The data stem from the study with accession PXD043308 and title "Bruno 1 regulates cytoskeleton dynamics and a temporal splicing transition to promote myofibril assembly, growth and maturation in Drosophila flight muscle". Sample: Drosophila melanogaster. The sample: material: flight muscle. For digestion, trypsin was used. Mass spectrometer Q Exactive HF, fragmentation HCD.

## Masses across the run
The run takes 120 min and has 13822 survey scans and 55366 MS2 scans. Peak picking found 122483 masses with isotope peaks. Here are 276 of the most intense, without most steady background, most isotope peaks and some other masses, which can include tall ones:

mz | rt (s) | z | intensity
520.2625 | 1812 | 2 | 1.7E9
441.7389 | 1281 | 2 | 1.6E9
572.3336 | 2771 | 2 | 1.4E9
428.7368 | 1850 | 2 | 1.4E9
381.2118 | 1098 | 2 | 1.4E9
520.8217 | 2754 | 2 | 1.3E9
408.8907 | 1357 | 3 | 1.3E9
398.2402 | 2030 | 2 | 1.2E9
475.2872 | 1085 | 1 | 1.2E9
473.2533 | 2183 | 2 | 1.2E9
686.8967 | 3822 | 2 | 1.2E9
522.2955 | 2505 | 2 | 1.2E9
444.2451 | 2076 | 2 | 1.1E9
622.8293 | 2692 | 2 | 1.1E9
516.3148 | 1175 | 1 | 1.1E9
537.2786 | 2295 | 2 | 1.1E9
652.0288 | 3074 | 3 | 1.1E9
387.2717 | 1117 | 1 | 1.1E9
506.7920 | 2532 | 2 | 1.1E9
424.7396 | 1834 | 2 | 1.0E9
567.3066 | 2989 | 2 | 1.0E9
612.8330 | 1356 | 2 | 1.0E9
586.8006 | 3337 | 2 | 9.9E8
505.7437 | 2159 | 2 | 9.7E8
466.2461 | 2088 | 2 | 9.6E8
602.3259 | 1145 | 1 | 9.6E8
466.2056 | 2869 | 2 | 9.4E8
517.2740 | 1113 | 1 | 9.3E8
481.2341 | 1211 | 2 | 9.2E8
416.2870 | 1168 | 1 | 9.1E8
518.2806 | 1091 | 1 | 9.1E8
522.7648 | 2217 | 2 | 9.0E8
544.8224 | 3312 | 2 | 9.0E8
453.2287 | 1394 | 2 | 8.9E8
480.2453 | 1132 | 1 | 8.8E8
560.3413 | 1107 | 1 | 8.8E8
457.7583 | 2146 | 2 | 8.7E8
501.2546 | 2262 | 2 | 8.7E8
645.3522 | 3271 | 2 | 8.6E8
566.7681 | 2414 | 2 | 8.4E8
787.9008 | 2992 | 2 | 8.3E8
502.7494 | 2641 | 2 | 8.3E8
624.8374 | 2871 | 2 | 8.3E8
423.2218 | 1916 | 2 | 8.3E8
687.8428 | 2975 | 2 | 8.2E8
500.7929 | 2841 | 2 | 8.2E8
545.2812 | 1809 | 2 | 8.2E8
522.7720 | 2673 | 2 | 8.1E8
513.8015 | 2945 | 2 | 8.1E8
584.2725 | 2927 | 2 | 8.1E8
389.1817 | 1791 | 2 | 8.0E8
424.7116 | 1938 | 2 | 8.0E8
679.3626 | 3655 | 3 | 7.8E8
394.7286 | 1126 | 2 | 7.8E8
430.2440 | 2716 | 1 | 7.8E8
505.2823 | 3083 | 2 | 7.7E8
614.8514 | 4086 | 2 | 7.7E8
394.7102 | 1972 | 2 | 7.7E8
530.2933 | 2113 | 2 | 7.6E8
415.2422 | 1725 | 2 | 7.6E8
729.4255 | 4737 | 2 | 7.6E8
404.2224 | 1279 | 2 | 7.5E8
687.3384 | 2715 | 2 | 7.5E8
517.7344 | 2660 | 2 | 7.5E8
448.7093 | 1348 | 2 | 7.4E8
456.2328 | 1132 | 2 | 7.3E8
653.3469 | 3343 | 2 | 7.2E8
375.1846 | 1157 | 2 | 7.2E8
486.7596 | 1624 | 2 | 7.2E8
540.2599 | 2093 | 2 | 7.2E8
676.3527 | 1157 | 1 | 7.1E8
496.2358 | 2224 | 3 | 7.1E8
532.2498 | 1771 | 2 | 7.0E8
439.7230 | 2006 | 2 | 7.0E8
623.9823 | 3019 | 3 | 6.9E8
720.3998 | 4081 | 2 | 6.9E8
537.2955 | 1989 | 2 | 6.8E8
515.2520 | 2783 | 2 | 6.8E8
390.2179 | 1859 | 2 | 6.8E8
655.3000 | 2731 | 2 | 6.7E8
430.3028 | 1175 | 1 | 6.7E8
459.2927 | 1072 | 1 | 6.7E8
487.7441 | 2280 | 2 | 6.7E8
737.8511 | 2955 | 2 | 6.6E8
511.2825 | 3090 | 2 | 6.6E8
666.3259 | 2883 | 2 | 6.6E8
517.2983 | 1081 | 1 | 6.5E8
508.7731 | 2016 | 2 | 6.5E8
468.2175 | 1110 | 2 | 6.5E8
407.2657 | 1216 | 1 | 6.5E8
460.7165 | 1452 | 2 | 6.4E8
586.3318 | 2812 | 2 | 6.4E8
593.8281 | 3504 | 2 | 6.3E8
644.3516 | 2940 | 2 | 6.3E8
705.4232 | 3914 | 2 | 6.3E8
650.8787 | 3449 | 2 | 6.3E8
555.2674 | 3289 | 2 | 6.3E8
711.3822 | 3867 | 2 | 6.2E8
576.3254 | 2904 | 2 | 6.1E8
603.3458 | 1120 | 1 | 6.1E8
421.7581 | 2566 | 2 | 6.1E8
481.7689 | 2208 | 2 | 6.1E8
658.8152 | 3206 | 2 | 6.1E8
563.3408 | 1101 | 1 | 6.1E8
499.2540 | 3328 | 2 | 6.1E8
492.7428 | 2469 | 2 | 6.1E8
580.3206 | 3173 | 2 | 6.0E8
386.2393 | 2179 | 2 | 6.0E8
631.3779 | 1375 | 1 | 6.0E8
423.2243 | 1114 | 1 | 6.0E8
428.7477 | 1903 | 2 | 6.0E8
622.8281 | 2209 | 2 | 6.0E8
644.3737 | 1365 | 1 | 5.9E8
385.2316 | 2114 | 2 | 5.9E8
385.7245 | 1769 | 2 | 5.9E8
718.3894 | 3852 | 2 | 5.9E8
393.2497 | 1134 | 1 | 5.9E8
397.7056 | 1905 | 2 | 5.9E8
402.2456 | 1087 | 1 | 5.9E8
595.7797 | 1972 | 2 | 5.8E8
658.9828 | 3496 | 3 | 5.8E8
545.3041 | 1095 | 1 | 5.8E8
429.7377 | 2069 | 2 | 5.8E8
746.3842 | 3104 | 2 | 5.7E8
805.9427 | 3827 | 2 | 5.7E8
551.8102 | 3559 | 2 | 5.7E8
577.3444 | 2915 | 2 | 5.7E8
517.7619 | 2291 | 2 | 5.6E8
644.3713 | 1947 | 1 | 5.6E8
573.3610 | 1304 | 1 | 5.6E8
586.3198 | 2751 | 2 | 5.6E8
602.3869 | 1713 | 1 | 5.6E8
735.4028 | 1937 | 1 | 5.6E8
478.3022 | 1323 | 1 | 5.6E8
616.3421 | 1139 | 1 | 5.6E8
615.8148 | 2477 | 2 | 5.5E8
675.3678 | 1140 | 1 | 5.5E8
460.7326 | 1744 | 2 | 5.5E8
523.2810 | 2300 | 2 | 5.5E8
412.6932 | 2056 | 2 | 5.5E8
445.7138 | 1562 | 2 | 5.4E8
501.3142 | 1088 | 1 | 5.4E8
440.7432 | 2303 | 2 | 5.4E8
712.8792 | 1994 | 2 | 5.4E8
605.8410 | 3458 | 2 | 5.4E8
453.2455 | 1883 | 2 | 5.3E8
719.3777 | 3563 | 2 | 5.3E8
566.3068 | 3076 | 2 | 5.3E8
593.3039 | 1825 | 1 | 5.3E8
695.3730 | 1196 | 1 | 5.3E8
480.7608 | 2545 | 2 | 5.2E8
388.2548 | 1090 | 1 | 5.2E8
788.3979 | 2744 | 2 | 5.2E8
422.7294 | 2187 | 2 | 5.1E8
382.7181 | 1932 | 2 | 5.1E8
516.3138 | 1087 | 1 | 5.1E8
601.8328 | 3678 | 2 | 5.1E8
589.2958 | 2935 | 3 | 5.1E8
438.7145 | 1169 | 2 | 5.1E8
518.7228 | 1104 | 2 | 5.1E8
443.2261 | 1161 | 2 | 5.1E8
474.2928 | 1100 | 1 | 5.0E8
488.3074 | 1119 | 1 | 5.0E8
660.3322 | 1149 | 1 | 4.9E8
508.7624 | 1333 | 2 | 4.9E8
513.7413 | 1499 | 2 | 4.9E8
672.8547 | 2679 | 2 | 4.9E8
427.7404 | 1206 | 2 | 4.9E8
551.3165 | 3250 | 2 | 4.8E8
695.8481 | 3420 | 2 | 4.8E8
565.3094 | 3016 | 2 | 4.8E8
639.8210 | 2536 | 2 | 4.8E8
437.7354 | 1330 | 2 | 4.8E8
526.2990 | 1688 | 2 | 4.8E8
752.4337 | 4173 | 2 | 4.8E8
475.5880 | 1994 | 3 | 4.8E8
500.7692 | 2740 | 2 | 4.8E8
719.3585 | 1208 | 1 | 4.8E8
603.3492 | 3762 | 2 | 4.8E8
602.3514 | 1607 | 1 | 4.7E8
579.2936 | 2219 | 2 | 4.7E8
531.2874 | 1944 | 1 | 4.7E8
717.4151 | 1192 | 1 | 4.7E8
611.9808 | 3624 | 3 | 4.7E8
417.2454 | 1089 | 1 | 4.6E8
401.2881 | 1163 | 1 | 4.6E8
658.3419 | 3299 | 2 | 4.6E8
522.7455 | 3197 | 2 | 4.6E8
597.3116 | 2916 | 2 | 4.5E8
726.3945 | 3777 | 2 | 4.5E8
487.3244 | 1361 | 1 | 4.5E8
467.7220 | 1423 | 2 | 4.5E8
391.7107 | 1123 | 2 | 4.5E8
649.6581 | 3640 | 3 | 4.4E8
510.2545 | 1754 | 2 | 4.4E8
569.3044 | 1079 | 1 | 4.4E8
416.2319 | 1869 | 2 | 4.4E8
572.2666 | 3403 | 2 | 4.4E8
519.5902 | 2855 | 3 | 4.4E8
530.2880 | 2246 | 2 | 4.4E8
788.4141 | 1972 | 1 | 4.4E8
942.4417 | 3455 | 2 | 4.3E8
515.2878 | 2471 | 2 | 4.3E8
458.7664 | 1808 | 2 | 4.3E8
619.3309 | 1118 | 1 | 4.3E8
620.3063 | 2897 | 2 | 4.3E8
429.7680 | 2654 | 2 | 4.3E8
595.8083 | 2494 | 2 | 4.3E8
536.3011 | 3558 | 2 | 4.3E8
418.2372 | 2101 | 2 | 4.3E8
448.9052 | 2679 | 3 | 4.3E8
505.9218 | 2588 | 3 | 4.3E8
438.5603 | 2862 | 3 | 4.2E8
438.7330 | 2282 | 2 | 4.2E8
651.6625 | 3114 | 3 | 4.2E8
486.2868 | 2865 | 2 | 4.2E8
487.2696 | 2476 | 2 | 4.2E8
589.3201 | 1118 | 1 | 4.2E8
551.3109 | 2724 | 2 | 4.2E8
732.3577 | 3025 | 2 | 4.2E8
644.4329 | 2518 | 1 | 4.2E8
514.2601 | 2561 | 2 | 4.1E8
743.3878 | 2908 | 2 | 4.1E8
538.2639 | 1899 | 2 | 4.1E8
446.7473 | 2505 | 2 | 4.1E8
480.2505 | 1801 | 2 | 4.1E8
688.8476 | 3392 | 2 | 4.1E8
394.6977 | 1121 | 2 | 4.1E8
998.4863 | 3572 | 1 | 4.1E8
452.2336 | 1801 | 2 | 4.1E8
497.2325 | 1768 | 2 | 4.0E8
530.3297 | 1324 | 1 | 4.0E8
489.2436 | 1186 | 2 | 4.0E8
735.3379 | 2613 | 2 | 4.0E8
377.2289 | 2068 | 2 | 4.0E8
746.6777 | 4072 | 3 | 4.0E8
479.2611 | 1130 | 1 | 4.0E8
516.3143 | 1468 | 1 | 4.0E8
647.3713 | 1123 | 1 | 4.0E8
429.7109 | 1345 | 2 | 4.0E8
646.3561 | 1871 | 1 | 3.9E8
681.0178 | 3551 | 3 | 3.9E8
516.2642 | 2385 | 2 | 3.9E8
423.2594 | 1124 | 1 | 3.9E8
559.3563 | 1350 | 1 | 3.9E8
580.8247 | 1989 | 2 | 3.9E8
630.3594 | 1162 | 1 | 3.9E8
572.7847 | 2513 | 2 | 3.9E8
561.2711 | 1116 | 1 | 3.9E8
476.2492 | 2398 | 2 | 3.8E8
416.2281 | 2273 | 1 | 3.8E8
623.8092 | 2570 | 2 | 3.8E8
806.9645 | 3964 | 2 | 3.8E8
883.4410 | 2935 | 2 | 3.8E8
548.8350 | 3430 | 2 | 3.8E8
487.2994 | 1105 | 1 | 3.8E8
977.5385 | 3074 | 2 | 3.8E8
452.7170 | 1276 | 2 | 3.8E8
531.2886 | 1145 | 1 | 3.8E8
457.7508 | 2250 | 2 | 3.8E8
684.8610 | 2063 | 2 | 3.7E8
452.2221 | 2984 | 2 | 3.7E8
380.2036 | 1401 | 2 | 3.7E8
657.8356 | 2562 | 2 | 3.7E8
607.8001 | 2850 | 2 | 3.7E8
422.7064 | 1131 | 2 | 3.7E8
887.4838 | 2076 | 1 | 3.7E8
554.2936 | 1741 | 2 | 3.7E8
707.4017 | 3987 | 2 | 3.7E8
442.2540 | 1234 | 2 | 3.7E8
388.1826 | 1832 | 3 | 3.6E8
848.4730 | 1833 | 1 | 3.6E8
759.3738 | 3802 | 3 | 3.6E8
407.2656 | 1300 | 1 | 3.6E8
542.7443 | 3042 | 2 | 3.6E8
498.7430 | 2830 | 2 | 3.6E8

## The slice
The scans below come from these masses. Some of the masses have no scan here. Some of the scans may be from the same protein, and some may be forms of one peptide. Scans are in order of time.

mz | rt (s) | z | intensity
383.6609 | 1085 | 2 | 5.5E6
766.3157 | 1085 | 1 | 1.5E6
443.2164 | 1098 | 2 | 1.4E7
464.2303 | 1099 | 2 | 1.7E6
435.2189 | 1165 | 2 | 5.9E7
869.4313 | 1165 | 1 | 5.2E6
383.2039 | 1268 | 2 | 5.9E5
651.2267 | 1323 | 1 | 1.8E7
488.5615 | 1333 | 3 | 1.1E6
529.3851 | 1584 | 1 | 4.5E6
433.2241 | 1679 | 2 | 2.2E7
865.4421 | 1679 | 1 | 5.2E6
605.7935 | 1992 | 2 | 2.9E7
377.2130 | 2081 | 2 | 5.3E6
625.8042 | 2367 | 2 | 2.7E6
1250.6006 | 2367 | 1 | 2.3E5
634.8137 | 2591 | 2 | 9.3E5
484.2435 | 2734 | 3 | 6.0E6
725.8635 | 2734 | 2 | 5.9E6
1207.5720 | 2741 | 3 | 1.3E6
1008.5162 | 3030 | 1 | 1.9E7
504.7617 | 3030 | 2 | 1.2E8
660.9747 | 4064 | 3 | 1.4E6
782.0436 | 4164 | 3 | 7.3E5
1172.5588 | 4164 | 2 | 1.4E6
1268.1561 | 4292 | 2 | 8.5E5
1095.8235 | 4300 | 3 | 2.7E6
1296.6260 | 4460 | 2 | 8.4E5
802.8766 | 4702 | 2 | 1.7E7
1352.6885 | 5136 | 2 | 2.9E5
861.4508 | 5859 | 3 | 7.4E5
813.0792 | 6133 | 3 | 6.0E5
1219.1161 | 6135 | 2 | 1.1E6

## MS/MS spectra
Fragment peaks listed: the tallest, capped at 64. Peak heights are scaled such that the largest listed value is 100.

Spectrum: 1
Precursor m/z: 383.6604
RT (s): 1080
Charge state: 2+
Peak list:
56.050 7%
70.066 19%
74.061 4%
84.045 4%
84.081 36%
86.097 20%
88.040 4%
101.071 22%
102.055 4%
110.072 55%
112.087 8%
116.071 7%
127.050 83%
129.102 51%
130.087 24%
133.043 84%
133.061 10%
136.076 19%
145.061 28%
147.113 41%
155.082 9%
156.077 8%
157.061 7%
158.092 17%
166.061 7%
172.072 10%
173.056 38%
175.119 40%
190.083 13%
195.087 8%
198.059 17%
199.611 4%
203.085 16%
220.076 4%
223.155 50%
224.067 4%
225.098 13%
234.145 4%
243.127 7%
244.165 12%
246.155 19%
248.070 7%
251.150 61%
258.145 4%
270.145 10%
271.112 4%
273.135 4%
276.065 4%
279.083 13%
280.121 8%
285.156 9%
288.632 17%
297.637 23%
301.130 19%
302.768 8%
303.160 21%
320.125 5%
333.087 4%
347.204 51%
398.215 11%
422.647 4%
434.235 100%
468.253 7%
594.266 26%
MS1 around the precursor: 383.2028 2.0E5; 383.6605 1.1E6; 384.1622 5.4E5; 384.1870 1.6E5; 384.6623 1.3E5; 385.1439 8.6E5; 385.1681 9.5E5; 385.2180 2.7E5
Possible peptides:
1. GDC[Carbamidomethyl]STAR	99%
Protein: GH15296p (Scp1, Q8MSI2)
Peak labels: {"imm. T": 74.061, "imm. D": 88.040, "imm. R-NH3": 112.087, "imm. C(cam)": 133.043, "a2": 145.061, "y1-NH3": 158.092, "b2": 173.056, "y1": 175.119, "y2": 246.155, "y5-H2O 2+": 288.632, "y5 2+": 297.637, "b3": 333.087, "y3": 347.204, "y4": 434.235, "y5": 594.266}

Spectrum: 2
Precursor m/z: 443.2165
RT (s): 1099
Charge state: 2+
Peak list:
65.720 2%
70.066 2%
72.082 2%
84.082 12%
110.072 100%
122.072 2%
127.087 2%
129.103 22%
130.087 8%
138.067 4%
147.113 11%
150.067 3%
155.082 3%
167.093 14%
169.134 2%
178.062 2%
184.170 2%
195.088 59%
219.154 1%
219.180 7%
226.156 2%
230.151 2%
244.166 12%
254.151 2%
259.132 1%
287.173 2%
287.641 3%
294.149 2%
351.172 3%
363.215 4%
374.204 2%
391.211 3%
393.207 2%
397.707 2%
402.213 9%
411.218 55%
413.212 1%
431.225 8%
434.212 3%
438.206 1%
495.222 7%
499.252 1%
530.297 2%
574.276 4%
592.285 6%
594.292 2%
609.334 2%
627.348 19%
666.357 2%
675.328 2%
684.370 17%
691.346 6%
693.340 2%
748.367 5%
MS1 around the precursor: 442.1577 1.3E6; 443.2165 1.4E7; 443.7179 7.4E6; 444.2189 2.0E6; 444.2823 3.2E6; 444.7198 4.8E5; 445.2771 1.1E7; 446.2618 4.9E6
Possible peptides:
1. HGPVGSGM[Oxidation]K	99%
Protein: NADH dehydrogenase [ubiquinone] 1 beta subcomplex subunit 10 (ND-PDSW, Q9VQR2)
Peak labels: {"imm. P": 70.066, "imm. V": 72.082, "imm. K-NH3": 84.082, "imm. H": 110.072, "GP-CO internal": 127.087, "y1-H2O": 129.103, "y1-NH3": 130.087, "y1": 147.113, "GP internal": 155.082, "a2": 167.093, "b2": 195.088, "y2-CH4SO": 230.151, "GPV internal": 254.151, "b6-H2O 2+": 259.132, "y3-CH4SO": 287.173, "b7-H2O 2+": 287.641, "y2": 294.149, "y3": 351.172, "a4": 363.215, "y4-CH4SO": 374.204, "b4": 391.211, "p-CH4SO 2+": 411.218, "y5-CH4SO": 431.225, "p-H2O 2+": 434.212, "y4": 438.206, "y5": 495.222, "y6-CH4SO": 530.297, "b7-H2O": 574.276, "b7": 592.285, "y6": 594.292, "y7-CH4SO": 627.348, "y8-CH4SO": 684.370, "y7": 691.346, "y8": 748.367}

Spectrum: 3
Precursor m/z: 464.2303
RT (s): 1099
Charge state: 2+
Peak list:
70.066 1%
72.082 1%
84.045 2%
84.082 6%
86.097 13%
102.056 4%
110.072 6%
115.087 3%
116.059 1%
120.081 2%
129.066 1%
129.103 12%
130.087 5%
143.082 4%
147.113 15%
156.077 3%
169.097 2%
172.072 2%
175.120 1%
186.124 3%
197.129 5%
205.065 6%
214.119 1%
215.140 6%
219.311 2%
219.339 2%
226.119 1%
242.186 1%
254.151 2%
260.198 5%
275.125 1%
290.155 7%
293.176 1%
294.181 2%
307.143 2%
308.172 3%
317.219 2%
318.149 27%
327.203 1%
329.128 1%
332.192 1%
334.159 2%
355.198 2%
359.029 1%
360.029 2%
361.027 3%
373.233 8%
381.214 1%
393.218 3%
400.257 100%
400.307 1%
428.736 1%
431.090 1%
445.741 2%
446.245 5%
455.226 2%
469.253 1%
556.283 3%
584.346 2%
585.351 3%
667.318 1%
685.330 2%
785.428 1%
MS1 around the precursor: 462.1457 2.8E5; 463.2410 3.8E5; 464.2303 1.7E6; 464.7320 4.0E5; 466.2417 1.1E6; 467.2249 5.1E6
Possible peptides:
1. EIESHNAK	98%
Protein: RE51958p (CG6045, Q86NS1)
Peak labels: {"imm. E-H2O": 84.045, "imm. K-NH3": 84.082, "imm. L/I": 86.097, "a1": 102.056, "imm. H": 110.072, "y1-H2O": 129.103, "y1-NH3": 130.087, "y1": 147.113, "a2": 215.140, "y3": 332.192, "y6-H2O 2+": 334.159, "p-H2O 2+": 455.226, "y4": 469.253, "y5": 556.283, "y6-H2O": 667.318, "y6": 685.330}

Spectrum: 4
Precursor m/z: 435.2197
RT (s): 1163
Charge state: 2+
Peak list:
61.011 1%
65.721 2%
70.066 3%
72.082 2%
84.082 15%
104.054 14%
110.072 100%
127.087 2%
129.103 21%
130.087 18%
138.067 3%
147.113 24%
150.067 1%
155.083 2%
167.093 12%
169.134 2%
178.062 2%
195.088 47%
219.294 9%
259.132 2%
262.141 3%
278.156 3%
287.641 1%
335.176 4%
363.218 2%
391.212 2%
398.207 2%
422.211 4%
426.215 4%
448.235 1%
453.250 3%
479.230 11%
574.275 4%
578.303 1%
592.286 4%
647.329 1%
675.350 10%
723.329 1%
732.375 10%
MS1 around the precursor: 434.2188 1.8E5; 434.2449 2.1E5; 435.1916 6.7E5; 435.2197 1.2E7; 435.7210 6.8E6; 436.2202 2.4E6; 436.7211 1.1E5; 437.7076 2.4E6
Relative to scan 2, this peptide measures about 15.99 Da lighter. Recurring here: scan 2's b2, b4, b7 and y1. Shifted by that mass: scan 2's y2 to 278.156, y3 to 335.176, y4 to 422.211, y5 to 479.230, y6 to 578.303.
Possible peptides:
1. HGPVGSGMK	99%
Protein: NADH dehydrogenase [ubiquinone] 1 beta subcomplex subunit 10 (ND-PDSW, Q9VQR2)
Peak labels: {"imm. P": 70.066, "imm. V": 72.082, "imm. K-NH3": 84.082, "imm. M": 104.054, "imm. H": 110.072, "GP-CO internal": 127.087, "y1-H2O": 129.103, "y1-NH3": 130.087, "y1": 147.113, "GP internal": 155.083, "a2": 167.093, "b2": 195.088, "b6-H2O 2+": 259.132, "y2": 278.156, "b7-H2O 2+": 287.641, "y3": 335.176, "a4": 363.218, "b4": 391.212, "PVGSG internal": 398.207, "y4": 422.211, "p-H2O 2+": 426.215, "b5": 448.235, "y5": 479.230, "b7-H2O": 574.275, "y6": 578.303, "b7": 592.286, "y7": 675.350, "b8": 723.329, "y8": 732.375}

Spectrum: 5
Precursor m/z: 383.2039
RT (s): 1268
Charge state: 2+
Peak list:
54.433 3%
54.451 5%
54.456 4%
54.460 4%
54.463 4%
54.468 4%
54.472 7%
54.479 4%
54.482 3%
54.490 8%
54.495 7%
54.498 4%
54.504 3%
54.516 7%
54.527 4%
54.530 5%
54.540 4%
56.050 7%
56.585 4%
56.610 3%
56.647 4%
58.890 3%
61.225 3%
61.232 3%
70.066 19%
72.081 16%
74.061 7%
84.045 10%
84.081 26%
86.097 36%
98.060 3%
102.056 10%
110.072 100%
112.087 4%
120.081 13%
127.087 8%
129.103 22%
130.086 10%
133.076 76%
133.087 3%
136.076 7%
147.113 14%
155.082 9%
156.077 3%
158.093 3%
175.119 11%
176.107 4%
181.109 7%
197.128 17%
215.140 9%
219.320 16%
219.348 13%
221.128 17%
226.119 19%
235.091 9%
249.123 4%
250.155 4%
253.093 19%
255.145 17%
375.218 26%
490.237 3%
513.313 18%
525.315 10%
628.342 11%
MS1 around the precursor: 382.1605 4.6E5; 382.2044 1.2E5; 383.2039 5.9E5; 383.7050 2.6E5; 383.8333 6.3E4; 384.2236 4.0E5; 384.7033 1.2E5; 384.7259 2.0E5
Possible peptides:
1. HDAGLPR	95%
Protein: RE51958p (CG6045, Q86NS1)
Peak labels: {"imm. P": 70.066, "imm. L/I": 86.097, "imm. H": 110.072, "imm. R-NH3": 112.087, "y1-NH3": 158.093, "y1": 175.119, "b2": 253.093, "y2-NH3": 255.145, "y5": 513.313, "y6": 628.342}

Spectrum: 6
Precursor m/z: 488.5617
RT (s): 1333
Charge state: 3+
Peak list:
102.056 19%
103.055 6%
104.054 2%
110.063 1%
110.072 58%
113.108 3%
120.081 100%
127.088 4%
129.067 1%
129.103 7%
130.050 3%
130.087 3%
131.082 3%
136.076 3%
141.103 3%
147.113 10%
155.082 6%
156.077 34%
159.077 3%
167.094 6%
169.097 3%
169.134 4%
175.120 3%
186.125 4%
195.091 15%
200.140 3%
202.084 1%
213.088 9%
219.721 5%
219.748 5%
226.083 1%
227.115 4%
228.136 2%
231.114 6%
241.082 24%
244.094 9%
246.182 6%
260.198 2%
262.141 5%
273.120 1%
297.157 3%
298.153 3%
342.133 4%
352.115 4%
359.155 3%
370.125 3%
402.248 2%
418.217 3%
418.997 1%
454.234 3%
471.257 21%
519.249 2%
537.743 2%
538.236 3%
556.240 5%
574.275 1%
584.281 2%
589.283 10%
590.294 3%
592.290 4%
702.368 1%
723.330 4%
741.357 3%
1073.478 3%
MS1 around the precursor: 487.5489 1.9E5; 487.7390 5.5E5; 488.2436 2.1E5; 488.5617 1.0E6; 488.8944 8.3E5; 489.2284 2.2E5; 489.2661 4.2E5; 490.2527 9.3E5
Relative to scan 4, this peptide measures about 594.24 Da heavier. Recurring here: that scan's b2, b7 and b8. Moved by the same mass: that scan's y1 to 741.357 (y6 here), y5 to 1073.478 (y10 here).
Possible peptides:
1. HGPVGSGMK[Carbamidomethyl]EEAAH	90%
Protein: NADH dehydrogenase [ubiquinone] 1 beta subcomplex subunit 10 (ND-PDSW, Q9VQR2)
Peak labels: {"imm. E": 102.056, "imm. M": 104.054, "imm. H": 110.072, "y1": 156.077, "a2": 167.094, "b2": 195.091, "GSG internal": 202.084, "y2": 227.115, "y3": 298.153, "b10 2+": 519.249, "y5-H2O": 538.236, "y5": 556.240, "b7-H2O": 574.275, "b7": 592.290, "b8": 723.330, "y6": 741.357, "y10": 1073.478}

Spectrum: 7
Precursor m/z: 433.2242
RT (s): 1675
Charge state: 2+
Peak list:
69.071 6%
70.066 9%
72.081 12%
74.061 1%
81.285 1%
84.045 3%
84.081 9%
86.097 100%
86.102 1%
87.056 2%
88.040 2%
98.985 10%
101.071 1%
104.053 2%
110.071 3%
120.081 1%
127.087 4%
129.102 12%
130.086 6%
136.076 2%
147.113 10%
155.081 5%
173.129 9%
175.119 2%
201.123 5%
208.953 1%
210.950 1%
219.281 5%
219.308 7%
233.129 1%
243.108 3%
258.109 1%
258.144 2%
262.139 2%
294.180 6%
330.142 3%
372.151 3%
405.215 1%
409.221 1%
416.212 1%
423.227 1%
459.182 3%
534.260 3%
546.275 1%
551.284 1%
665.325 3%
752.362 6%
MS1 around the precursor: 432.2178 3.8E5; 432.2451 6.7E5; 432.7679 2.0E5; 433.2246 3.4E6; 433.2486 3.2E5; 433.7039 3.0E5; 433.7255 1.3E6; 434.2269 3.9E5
Possible peptides:
1. ISNQEFK	99%
Protein: GH15296p (Scp1, Q8MSI2)
Peak labels: {"imm. E-H2O": 84.045, "imm. K-NH3": 84.081, "imm. L/I": 86.097, "imm. N": 87.056, "imm. Q": 101.071, "imm. F": 120.081, "y1-H2O": 129.102, "y1-NH3": 130.086, "y1": 147.113, "a2": 173.129, "b2": 201.123, "NQ internal": 243.108, "QE internal": 258.109, "y2": 294.180, "SNQ internal": 330.142, "NQE internal": 372.151, "y3-H2O": 405.215, "y3": 423.227, "SNQE internal": 459.182, "y4-NH3": 534.260, "y4": 551.284, "y5": 665.325, "y6": 752.362}

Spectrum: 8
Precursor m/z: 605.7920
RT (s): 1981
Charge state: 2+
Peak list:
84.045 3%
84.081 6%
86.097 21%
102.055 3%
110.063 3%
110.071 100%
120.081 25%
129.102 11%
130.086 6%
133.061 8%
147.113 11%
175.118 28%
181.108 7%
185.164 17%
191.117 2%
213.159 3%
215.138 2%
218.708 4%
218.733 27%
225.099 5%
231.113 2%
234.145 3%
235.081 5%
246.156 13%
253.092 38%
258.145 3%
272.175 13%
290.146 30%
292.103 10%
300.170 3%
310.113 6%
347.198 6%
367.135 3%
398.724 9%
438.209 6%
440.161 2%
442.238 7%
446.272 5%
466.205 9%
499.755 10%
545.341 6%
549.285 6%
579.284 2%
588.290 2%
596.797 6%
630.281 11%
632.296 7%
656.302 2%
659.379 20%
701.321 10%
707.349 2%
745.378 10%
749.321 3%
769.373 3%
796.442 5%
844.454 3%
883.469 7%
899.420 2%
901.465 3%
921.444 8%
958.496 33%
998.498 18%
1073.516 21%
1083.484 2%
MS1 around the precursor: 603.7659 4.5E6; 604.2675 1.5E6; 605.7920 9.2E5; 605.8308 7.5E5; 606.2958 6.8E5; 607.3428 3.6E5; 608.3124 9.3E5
Possible peptides:
1. HDGGVIQVDDR	75%
Peak labels: {"imm. Q-NH3": 84.045, "imm. L/I": 86.097, "imm. H": 110.071, "y1": 175.118, "VI-CO internal": 185.164, "VI internal": 213.159, "a2": 225.099, "b2-H2O": 235.081, "b2": 253.092, "y2": 290.146, "b3-H2O": 292.103, "b3": 310.113, "b4": 367.135, "a5": 438.209, "y8-H2O 2+": 442.238, "b5": 466.205, "b6": 579.284, "p-H2O 2+": 596.797, "y5": 632.296, "b7": 707.349, "y6": 745.378, "y7": 844.454, "y8-H2O": 883.469, "y8": 901.465, "b9": 921.444, "y9": 958.496, "y10": 1073.516}

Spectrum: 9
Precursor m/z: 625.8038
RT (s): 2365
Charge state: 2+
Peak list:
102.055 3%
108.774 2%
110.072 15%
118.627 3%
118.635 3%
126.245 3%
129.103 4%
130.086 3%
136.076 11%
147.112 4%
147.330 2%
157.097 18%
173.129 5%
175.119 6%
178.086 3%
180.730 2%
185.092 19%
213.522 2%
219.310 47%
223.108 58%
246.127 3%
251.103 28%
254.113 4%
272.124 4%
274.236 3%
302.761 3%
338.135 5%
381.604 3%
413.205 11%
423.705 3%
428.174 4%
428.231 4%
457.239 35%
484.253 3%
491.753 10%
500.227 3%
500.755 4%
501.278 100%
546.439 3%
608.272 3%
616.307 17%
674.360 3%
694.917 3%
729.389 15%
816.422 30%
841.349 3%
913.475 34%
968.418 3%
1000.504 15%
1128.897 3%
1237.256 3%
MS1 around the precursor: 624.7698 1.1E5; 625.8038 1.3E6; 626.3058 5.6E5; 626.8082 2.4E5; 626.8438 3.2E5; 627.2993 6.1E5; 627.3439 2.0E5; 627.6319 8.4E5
Possible peptides:
1. SYSPSIDPQTR	99%
Protein: Tetraspanin (Tsp5D, M9PDV2)
Peak labels: {"imm. Y": 136.076, "SP-CO internal": 157.097, "y1": 175.119, "SP internal": 185.092, "a2": 223.108, "b2": 251.103, "SPS-H2O internal": 254.113, "SPS internal": 272.124, "b3": 338.135, "PSID internal": 413.205, "y8 2+": 457.239, "y4-NH3": 484.253, "y9-H2O 2+": 491.753, "y9 2+": 500.755, "y4": 501.278, "y5": 616.307, "y6": 729.389, "y7": 816.422, "y8": 913.475, "y9": 1000.504}

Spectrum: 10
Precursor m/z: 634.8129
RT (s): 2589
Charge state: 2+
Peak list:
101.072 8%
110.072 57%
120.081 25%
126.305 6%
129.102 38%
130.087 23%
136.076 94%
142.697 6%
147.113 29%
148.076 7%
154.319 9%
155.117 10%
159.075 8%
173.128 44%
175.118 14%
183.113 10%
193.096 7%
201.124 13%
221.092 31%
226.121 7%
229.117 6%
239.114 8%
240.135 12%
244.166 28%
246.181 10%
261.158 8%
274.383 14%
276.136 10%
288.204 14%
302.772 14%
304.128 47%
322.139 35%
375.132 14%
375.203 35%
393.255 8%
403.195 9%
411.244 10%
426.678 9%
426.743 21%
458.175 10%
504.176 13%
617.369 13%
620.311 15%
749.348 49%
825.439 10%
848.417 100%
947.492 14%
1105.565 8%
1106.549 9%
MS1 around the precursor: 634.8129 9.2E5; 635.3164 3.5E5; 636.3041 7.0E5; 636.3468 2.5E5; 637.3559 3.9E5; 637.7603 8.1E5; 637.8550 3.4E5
Possible peptides:
1. YGTVVEC[Carbamidomethyl]DVVK	99%
Protein: RNA-binding protein lark (lark, Q94901)
Peak labels: {"y1-H2O": 129.102, "y1-NH3": 130.087, "imm. Y": 136.076, "y1": 147.113, "GT internal": 159.075, "TV-CO internal": 173.128, "TV-H2O internal": 183.113, "a2": 193.096, "TV internal": 201.124, "b2": 221.092, "VE internal": 229.117, "y2": 246.181, "b3-H2O": 304.128, "b3": 322.139, "C[Carbamidomethyl]DV internal": 375.132, "b4-H2O": 403.195, "VEC[Carbamidomethyl]D internal": 504.176, "y5": 620.311, "y6": 749.348, "y7": 848.417, "y8": 947.492, "y10": 1105.565}

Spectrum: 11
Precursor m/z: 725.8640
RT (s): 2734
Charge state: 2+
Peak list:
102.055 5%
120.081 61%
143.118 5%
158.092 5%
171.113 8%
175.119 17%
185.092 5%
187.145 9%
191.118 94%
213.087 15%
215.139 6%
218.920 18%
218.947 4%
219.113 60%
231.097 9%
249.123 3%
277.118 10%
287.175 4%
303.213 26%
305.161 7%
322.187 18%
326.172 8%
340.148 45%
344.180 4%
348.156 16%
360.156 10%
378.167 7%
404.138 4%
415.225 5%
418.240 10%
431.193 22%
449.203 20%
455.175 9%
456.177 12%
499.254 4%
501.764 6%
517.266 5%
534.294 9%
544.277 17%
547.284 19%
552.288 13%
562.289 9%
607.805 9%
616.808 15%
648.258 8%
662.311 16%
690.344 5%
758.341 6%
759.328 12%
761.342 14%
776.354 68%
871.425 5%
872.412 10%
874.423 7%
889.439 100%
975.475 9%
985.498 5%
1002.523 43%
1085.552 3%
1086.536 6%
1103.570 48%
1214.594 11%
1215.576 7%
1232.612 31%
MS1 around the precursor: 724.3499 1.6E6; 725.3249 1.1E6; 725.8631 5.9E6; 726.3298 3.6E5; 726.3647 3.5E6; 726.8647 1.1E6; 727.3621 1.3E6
Possible peptides:
1. AFETLLNDEDRK	99%
Protein: GH15296p (Scp1, Q8MSI2)
Peak labels: {"imm. E": 102.055, "imm. F": 120.081, "TL-CO internal": 187.145, "a2": 191.118, "ET-H2O internal": 213.087, "TL internal": 215.139, "b2": 219.113, "ET internal": 231.097, "FE-CO internal": 249.123, "FE internal": 277.118, "y2": 303.213, "ETL-H2O internal": 326.172, "ETL internal": 344.180, "b3": 348.156, "FET-H2O internal": 360.156, "FET internal": 378.167, "y3": 418.240, "b4-H2O": 431.193, "b4": 449.203, "y8 2+": 501.764, "a5": 534.294, "b5-H2O": 544.277, "y4": 547.284, "y9 2+": 552.288, "b5": 562.289, "y10-H2O 2+": 607.805, "y10 2+": 616.808, "y5": 662.311, "y11 2+": 690.344, "y6-H2O": 758.341, "y6-NH3": 759.328, "y6": 776.354, "y7-H2O": 871.425, "y7-NH3": 872.412, "y7": 889.439, "y8-NH3": 985.498, "y8": 1002.523, "y9-H2O": 1085.552, "y9-NH3": 1086.536, "y9": 1103.570, "y10-H2O": 1214.594, "y10-NH3": 1215.576, "y10": 1232.612}

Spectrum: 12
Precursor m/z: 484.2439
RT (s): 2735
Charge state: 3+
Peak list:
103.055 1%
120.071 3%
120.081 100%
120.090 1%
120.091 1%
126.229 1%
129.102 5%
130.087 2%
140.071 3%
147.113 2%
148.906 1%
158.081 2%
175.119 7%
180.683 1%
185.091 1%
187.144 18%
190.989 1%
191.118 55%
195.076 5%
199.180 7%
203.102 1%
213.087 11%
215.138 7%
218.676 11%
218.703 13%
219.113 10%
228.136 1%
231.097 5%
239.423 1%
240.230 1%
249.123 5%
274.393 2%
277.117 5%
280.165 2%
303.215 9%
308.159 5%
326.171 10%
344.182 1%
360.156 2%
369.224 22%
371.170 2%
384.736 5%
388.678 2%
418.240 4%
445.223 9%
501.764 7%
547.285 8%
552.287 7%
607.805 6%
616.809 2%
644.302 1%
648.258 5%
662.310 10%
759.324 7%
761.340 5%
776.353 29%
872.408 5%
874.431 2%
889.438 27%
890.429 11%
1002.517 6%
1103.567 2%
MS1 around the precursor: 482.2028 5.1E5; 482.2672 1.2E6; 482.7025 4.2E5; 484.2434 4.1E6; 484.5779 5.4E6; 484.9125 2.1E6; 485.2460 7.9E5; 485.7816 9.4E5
Same neutral mass as scan 11, in a different charge state and at about the same time. The peaks in common include that scan's y5, y6, y7, y8, y8 2+, y9, y9 2+ and y10 2+.
Possible peptides:
1. AFETLLNDEDRK	99%
Protein: GH15296p (Scp1, Q8MSI2)
Peak labels: {"imm. F": 120.081, "y1-H2O": 129.102, "y1-NH3": 130.087, "y1": 147.113, "TL-CO internal": 187.144, "a2": 191.118, "ET-CO internal": 203.102, "ET-H2O internal": 213.087, "TL internal": 215.138, "b2": 219.113, "LN internal": 228.136, "ET internal": 231.097, "FE-CO internal": 249.123, "FE internal": 277.117, "y2": 303.215, "ETL-H2O internal": 326.171, "ETL internal": 344.182, "y6 2+": 388.678, "y3": 418.240, "y7 2+": 445.223, "y8 2+": 501.764, "y4": 547.285, "y9 2+": 552.287, "y10-H2O 2+": 607.805, "y10 2+": 616.809, "y5-H2O": 644.302, "y5": 662.310, "y6-NH3": 759.324, "y6": 776.353, "y7-NH3": 872.408, "y7": 889.438, "y8": 1002.517, "y9": 1103.567}

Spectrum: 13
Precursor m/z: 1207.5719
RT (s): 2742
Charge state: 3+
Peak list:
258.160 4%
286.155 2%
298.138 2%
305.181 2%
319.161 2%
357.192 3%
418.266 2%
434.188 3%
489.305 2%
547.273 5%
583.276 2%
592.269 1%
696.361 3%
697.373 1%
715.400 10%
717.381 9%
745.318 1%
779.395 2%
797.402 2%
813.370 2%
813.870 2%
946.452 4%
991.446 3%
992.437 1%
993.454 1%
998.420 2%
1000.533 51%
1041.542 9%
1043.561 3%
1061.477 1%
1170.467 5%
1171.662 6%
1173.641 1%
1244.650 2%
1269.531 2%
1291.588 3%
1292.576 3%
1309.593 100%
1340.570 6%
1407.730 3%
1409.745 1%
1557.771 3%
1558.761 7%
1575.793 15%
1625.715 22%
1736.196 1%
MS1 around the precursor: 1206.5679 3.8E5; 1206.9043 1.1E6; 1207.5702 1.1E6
Possible peptides: not identified

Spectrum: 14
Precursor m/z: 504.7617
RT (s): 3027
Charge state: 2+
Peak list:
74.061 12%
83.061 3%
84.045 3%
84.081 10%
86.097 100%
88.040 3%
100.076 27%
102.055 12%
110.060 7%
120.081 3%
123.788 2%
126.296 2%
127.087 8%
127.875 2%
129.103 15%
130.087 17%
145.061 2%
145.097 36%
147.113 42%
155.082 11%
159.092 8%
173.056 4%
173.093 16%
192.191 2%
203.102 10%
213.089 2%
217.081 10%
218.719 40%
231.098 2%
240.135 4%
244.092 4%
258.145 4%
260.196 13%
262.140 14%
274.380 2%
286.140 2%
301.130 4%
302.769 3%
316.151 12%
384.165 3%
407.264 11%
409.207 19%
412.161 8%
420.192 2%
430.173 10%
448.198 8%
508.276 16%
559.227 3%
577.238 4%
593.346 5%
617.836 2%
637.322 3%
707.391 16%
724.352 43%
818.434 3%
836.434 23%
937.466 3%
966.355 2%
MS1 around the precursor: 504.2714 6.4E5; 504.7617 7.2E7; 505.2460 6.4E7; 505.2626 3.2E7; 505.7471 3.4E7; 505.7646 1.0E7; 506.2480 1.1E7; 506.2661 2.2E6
Possible peptides:
1. ATENWFIK	99%
Protein: NADH dehydrogenase [ubiquinone] 1 beta subcomplex subunit 10 (ND-PDSW, Q9VQR2)
Peak labels: {"imm. T": 74.061, "imm. E-H2O": 84.045, "imm. K-NH3": 84.081, "imm. L/I": 86.097, "imm. E": 102.055, "imm. F": 120.081, "y1-H2O": 129.103, "y1-NH3": 130.087, "a2": 145.097, "y1": 147.113, "b2-H2O": 155.082, "imm. W": 159.092, "b2": 173.093, "TE-CO internal": 203.102, "TE-H2O internal": 213.089, "TE internal": 231.098, "EN internal": 244.092, "y2": 260.196, "NW internal": 301.130, "y3": 407.264, "ENW-H2O internal": 412.161, "ENW internal": 430.173, "NWF internal": 448.198, "ENWF internal": 577.238, "y4": 593.346, "y5": 707.391, "y6-H2O": 818.434, "y6": 836.434, "y7": 937.466}
Likely also present: DGISEVFDK, charge 2, m/z 505.24; its peaks: b2 173.056, y2 262.140, b3 286.140, y3 409.207, y4 508.276, y5 637.322, y6 724.352

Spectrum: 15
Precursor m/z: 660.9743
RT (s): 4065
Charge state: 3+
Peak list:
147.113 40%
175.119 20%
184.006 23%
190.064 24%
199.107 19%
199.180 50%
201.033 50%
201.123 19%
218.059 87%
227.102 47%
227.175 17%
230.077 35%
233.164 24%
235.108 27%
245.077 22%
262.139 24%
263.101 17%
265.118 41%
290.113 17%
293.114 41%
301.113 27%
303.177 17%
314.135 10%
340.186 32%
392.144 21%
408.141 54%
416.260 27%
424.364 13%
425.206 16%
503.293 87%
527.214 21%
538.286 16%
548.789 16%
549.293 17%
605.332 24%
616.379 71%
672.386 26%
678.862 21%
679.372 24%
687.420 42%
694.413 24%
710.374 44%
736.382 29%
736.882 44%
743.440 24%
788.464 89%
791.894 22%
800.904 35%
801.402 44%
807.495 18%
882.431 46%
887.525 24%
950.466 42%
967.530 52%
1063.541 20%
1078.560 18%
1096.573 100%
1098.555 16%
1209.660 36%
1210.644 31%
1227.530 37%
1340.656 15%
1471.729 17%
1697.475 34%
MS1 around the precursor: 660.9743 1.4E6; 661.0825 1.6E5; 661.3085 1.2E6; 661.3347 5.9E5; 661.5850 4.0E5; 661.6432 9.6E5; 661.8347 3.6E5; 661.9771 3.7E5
Possible peptides: no peptide assigned
Seems to contain ions of: NDANPATHC[Carbamidomethyl]FVTSPELVTALSIAGR, charge 4, m/z 661.08; its peaks: y1 175.119, b2 230.077, b3 301.113, y3 303.177, y4 416.260, y5 503.293, y6 616.379, y8 788.464, y9 887.525

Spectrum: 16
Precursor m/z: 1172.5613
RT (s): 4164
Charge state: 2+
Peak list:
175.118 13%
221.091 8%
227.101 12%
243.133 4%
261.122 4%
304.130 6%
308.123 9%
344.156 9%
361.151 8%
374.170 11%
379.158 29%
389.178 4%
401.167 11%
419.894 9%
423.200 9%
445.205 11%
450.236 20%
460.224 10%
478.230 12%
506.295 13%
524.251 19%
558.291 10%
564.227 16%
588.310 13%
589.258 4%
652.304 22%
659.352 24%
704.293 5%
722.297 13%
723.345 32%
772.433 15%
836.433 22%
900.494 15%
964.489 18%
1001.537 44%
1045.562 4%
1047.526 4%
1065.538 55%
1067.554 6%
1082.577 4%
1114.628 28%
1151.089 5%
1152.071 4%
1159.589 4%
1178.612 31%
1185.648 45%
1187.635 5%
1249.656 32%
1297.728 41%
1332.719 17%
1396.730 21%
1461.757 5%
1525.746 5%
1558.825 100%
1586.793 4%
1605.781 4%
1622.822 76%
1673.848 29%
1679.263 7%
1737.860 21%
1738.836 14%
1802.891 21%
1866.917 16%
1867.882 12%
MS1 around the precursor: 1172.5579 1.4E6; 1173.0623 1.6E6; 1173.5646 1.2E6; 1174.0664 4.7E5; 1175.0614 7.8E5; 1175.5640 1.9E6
Possible peptides:
1. ASYGVEDPEFAITQLAQTTM[Oxidation]R	99%
Protein: SD03319p (Stoml2, Q8T3K9)
Peak labels: {"y1": 175.118, "YG internal": 221.091, "PE internal": 227.101, "b3-H2O": 304.130, "SYG internal": 308.123, "b4-H2O": 361.151, "PEF internal": 374.170, "b4": 379.158, "GVED internal": 401.167, "y3": 423.200, "PEFA internal": 445.205, "a5": 450.236, "b5-H2O": 460.224, "b5": 478.230, "y4": 524.251, "PEFAI internal": 558.291, "y5-CH4SO": 588.310, "b6-H2O": 589.258, "y5": 652.304, "b7-H2O": 704.293, "b7": 722.297, "y6": 723.345, "y7-CH4SO": 772.433, "y7": 836.433, "y8-CH4SO": 900.494, "y8": 964.489, "y9-CH4SO": 1001.537, "y9-H2O": 1047.526, "y9": 1065.538, "y10-CH4SO": 1114.628, "y10": 1178.612, "y11": 1249.656, "y12-CH4SO": 1332.719, "y12": 1396.730, "y13": 1525.746, "y14-CH4SO": 1558.825, "y14-NH3": 1605.781, "y14": 1622.822, "y15-CH4SO": 1673.848, "y15": 1737.860, "b17-H2O": 1802.891, "y16": 1866.917}

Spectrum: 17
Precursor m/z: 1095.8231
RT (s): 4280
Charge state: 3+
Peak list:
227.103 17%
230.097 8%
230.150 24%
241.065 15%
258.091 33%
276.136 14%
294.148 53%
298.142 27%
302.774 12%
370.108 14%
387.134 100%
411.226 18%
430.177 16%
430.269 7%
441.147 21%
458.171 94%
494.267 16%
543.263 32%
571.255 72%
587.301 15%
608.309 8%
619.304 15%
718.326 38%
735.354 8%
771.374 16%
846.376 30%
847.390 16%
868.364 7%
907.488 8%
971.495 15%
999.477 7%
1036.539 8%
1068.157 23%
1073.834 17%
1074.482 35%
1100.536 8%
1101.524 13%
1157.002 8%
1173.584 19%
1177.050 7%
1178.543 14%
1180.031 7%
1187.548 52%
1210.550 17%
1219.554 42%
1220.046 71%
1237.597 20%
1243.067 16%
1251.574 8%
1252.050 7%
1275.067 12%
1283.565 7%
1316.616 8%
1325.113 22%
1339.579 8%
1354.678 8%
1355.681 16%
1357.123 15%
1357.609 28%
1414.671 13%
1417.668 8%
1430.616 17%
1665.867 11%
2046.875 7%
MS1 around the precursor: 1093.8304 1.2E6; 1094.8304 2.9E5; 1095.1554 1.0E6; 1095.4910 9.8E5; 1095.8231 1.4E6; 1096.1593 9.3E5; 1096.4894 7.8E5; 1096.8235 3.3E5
Possible peptides: none found

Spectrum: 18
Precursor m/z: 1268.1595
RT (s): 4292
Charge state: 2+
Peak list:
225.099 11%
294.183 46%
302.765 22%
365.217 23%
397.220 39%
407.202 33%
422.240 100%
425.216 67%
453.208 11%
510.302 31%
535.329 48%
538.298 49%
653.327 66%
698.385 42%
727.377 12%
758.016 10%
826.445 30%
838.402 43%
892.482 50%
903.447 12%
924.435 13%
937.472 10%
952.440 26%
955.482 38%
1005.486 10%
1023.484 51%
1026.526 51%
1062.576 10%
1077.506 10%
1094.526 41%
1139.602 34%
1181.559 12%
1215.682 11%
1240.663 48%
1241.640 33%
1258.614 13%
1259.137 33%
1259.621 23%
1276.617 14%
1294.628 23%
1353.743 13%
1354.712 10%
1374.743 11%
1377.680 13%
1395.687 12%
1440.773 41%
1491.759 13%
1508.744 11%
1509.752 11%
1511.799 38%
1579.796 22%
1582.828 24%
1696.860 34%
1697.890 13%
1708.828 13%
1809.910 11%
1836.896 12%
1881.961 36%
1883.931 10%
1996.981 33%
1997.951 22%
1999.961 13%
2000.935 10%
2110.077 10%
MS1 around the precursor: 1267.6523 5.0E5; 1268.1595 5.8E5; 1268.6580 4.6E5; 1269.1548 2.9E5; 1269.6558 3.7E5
Possible peptides:
1. SLSHLDGQNAASLTLAEQYIGAFK picked at isotope +1	99%
Protein: SD03319p (Stoml2, Q8T3K9)
Peak labels: {"SH internal": 225.099, "y2": 294.183, "y3": 365.217, "a4": 397.220, "b4-H2O": 407.202, "y4": 422.240, "b4": 425.216, "SHLD internal": 453.208, "a5": 510.302, "y5": 535.329, "b5": 538.298, "b6": 653.327, "y6": 698.385, "y7": 826.445, "b8": 838.402, "y8-H2O": 937.472, "b9": 952.440, "y8": 955.482, "b10-H2O": 1005.486, "b10": 1023.484, "y9": 1026.526, "b11-NH3": 1077.506, "b11": 1094.526, "y10": 1139.602, "b12": 1181.559, "y11": 1240.663, "p-NH3 2+": 1259.137, "b13-H2O": 1276.617, "b13": 1294.628, "y12": 1353.743, "b14-H2O": 1377.680, "b14": 1395.687, "y13": 1440.773, "b15-NH3": 1491.759, "b15": 1508.744, "b15 iso1": 1509.752, "y14": 1511.799, "b16": 1579.796, "y15": 1582.828, "y16": 1696.860, "b17": 1708.828, "b18": 1836.896, "y18": 1881.961, "y19": 1996.981, "b19": 1999.961, "y20": 2110.077}

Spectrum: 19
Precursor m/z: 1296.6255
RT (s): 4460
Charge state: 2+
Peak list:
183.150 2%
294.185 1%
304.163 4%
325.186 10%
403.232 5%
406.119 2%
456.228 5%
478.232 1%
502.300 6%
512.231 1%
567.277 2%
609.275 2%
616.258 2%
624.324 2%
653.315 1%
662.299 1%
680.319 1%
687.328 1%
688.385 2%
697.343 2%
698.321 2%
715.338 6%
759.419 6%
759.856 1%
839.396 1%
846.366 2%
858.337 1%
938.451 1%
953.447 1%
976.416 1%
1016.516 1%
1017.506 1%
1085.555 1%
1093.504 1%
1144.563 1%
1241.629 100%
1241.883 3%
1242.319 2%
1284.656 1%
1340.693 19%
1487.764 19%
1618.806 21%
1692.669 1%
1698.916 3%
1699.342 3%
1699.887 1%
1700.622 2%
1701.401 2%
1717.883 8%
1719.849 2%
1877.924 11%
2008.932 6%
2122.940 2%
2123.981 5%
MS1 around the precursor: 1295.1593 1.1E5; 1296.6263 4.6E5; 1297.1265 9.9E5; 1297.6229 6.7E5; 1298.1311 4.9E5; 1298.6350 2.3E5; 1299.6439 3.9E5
Possible peptides:
1. ASTPINMC[Carbamidomethyl]VMFVPQQEAWVVER	99%
Protein: SD03319p (Stoml2, Q8T3K9)
Peak labels: {"y2": 304.163, "PIN internal": 325.186, "y3": 403.232, "NMC[Carbamidomethyl] internal": 406.119, "PINM internal": 456.228, "y4": 502.300, "b6-NH3": 567.277, "PINMC[Carbamidomethyl] internal": 616.258, "y5": 688.385, "b7-H2O": 697.343, "b7-NH3": 698.321, "b7": 715.338, "y6": 759.419, "b8-NH3": 858.337, "y8": 1016.516, "y9": 1144.563, "y10": 1241.629, "y11": 1340.693, "y12": 1487.764, "y13": 1618.806, "y14-H2O": 1699.887, "y14": 1717.883, "y15": 1877.924, "y16": 2008.932}

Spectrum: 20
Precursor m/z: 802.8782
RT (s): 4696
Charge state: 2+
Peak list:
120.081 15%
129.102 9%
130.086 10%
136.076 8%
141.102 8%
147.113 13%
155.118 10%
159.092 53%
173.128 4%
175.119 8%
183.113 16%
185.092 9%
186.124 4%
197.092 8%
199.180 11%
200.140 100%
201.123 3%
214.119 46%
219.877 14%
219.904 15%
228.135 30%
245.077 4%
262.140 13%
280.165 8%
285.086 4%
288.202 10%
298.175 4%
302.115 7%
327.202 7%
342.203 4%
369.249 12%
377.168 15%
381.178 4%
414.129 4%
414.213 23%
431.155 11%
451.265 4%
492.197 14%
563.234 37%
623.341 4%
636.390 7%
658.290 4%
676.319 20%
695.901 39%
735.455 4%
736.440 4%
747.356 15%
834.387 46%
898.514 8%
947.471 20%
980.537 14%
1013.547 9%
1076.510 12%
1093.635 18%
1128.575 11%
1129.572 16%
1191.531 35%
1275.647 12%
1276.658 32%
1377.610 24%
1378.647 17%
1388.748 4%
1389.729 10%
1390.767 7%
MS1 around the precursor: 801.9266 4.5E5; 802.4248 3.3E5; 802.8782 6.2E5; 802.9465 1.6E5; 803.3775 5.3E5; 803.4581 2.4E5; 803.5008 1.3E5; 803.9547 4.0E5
Possible peptides:
1. NLWDEISAIADDDK	99%
Protein: GH15296p (Scp1, Q8MSI2)
Peak labels: {"y1-H2O": 129.102, "y1-NH3": 130.086, "y1": 147.113, "imm. W": 159.092, "IS-CO internal": 173.128, "IS-H2O internal": 183.113, "a2": 200.140, "IS internal": 201.123, "b2": 228.135, "DE internal": 245.077, "y2": 262.140, "WD internal": 302.115, "y3": 377.168, "b3": 414.213, "WDE internal": 431.155, "y4": 492.197, "y5": 563.234, "b5": 658.290, "y6": 676.319, "y7": 747.356, "y8": 834.387, "y9": 947.471, "y10": 1076.510, "y11": 1191.531, "y12": 1377.610}

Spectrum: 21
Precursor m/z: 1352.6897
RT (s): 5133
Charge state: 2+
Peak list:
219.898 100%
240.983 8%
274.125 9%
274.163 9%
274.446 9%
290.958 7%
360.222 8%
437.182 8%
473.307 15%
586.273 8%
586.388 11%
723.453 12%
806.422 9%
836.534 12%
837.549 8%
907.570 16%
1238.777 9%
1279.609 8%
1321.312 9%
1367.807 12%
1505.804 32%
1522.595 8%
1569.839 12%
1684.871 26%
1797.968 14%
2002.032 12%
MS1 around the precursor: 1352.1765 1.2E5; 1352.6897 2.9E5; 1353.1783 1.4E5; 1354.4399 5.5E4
Possible peptides:
1. LSDVDGDGFLDSDEFALALHLINVK picked at isotope +1	99%
Protein: AT21416p (Past1, Q8T8W3)
Peak labels: {"y3": 360.222, "y4": 473.307, "y5": 586.388, "y6": 723.453, "y7": 836.534, "y8": 907.570, "y11": 1238.777, "y12": 1367.807, "y14": 1569.839, "y15": 1684.871, "y16": 1797.968, "y18": 2002.032}

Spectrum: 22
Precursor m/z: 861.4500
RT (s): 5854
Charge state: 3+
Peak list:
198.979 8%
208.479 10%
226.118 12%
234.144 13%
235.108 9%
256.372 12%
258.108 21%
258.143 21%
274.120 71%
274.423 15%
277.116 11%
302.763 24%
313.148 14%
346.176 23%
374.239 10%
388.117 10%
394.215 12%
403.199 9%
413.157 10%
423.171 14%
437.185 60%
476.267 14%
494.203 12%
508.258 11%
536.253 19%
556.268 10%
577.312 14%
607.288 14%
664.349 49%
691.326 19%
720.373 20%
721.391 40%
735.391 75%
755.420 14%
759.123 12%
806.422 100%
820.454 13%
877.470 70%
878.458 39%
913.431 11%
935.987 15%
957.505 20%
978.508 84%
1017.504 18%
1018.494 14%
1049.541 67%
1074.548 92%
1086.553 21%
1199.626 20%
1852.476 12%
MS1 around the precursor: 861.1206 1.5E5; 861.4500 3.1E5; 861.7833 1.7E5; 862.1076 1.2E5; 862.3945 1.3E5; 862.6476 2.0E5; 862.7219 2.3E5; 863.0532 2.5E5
Possible peptides:
1. APGSVEGIAMIENIIEHVAFEVQK picked at isotope +1	90%
Protein: RE51958p (CG6045, Q86NS1)
Peak labels: {"b3": 226.118, "y2-NH3": 258.143, "b4": 313.148, "y3": 374.239, "y6": 721.391, "y7": 820.454, "b10": 913.431, "y16 2+": 935.987, "y8": 957.505, "y9": 1086.553, "y10": 1199.626}

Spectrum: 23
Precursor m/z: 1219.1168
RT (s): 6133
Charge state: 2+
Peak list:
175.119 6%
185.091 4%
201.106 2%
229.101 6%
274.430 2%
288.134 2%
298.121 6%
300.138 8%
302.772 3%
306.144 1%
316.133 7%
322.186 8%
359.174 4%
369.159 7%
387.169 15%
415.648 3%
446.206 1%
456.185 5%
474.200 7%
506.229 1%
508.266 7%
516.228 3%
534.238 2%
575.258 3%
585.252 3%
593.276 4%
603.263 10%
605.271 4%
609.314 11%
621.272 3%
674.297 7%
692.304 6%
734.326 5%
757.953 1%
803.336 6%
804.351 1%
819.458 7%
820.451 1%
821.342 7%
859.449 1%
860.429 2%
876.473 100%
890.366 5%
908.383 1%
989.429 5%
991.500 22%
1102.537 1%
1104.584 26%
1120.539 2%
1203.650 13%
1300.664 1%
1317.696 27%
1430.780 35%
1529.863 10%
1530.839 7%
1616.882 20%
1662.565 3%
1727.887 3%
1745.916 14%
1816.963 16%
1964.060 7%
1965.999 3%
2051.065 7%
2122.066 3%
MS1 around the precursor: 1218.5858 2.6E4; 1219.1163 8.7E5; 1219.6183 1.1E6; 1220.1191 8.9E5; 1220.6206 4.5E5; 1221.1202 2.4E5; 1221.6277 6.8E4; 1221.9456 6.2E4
Possible peptides:
1. SPMASFAESVLNVIDGPITWFR	99%
Protein: NADH dehydrogenase [ubiquinone] 1 beta subcomplex subunit 10 (ND-PDSW, Q9VQR2)
Peak labels: {"y1": 175.119, "b2": 185.091, "PM-CO internal": 201.106, "PM internal": 229.101, "a3": 288.134, "b3-H2O": 298.121, "PMA internal": 300.138, "ASF internal": 306.144, "b3": 316.133, "y2": 322.186, "a4": 359.174, "b4-H2O": 369.159, "b4": 387.169, "a5": 446.206, "b5-H2O": 456.185, "b5": 474.200, "y3": 508.266, "PMASF internal": 534.238, "a6": 593.276, "b6-H2O": 603.263, "PMASFA internal": 605.271, "y4": 609.314, "b6": 621.272, "b7-H2O": 674.297, "b7": 692.304, "b8-H2O": 803.336, "y6": 819.458, "b8": 821.342, "y7-NH3": 859.449, "y7": 876.473, "b9-H2O": 890.366, "b9": 908.383, "b10-H2O": 989.429, "y8": 991.500, "b11-H2O": 1102.537, "y9": 1104.584, "b11": 1120.539, "y10": 1203.650, "y11-NH3": 1300.664, "y11": 1317.696, "y12": 1430.780, "y13": 1529.863, "y14": 1616.882, "y15": 1745.916, "y16": 1816.963, "y18": 2051.065}

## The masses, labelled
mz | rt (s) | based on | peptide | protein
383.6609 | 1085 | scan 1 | GDC[Carbamidomethyl]STAR | Scp1
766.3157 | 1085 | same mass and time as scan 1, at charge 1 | GDC[Carbamidomethyl]STAR | Scp1
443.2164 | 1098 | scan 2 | HGPVGSGM[Oxidation]K | ND-PDSW
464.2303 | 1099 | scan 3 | EIESHNAK | RE51958p (Q86NS1)
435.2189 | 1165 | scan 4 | HGPVGSGMK | ND-PDSW
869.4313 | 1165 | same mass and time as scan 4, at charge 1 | HGPVGSGMK | ND-PDSW
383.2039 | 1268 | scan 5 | HDAGLPR | RE51958p (Q86NS1)
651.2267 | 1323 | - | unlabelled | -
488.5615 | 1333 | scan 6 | HGPVGSGMK[Carbamidomethyl]EEAAH | ND-PDSW
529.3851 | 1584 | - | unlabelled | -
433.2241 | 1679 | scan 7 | ISNQEFK | Scp1
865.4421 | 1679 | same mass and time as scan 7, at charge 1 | ISNQEFK | Scp1
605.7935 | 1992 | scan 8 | HDGGVIQVDDR (uncertain) | -
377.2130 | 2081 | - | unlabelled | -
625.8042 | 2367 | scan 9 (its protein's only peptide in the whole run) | SYSPSIDPQTR | Tsp5D (rests on one peptide)
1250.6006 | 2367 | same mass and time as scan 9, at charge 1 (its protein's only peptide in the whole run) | SYSPSIDPQTR | Tsp5D (rests on one peptide)
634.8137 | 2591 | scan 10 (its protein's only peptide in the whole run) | YGTVVEC[Carbamidomethyl]DVVK | lark (rests on one peptide)
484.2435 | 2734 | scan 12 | AFETLLNDEDRK | Scp1
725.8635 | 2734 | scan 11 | AFETLLNDEDRK | Scp1
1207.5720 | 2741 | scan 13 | unlabelled | -
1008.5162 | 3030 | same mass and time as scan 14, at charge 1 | ATENWFIK | ND-PDSW
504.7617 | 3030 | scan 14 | ATENWFIK | ND-PDSW
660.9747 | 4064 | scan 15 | unlabelled | -
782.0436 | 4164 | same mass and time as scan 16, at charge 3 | ASYGVEDPEFAITQLAQTTM[Oxidation]R | Stoml2
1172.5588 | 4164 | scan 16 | ASYGVEDPEFAITQLAQTTM[Oxidation]R | Stoml2
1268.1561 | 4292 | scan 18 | SLSHLDGQNAASLTLAEQYIGAFK picked at isotope +1 | Stoml2
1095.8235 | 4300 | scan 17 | unlabelled | -
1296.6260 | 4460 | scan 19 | ASTPINMC[Carbamidomethyl]VMFVPQQEAWVVER | Stoml2
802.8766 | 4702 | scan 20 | NLWDEISAIADDDK | Scp1
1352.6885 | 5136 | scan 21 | LSDVDGDGFLDSDEFALALHLINVK picked at isotope +1 | Past1
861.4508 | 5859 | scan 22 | APGSVEGIAMIENIIEHVAFEVQK picked at isotope +1 | RE51958p (Q86NS1)
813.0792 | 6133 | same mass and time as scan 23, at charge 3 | SPMASFAESVLNVIDGPITWFR | ND-PDSW
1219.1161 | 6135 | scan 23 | SPMASFAESVLNVIDGPITWFR | ND-PDSW

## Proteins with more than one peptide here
- Scans 1, 7, 11, 12 and 20: 4 peptides of GH15296p (Scp1, Q8MSI2). These scans cover residues 44-50, 60-73, 77-83 and 145-156 of its 189 residues.
- Scans 2, 4, 6, 14 and 23: 4 peptides of NADH dehydrogenase [ubiquinone] 1 beta subcomplex subunit 10 (ND-PDSW, Q9VQR2). These scans cover residues 6-27, 112-119 and 146-159 of its 159 residues.
- Scans 3, 5 and 22: 3 peptides of RE51958p (CG6045, Q86NS1). These scans cover residues 876-899, 934-941 and 1220-1226 of its 1254 residues.
- Scans 16, 18 and 19: 3 peptides of SD03319p (Stoml2, Q8T3K9). These scans cover residues 38-59, 123-143 and 272-295 of its 369 residues.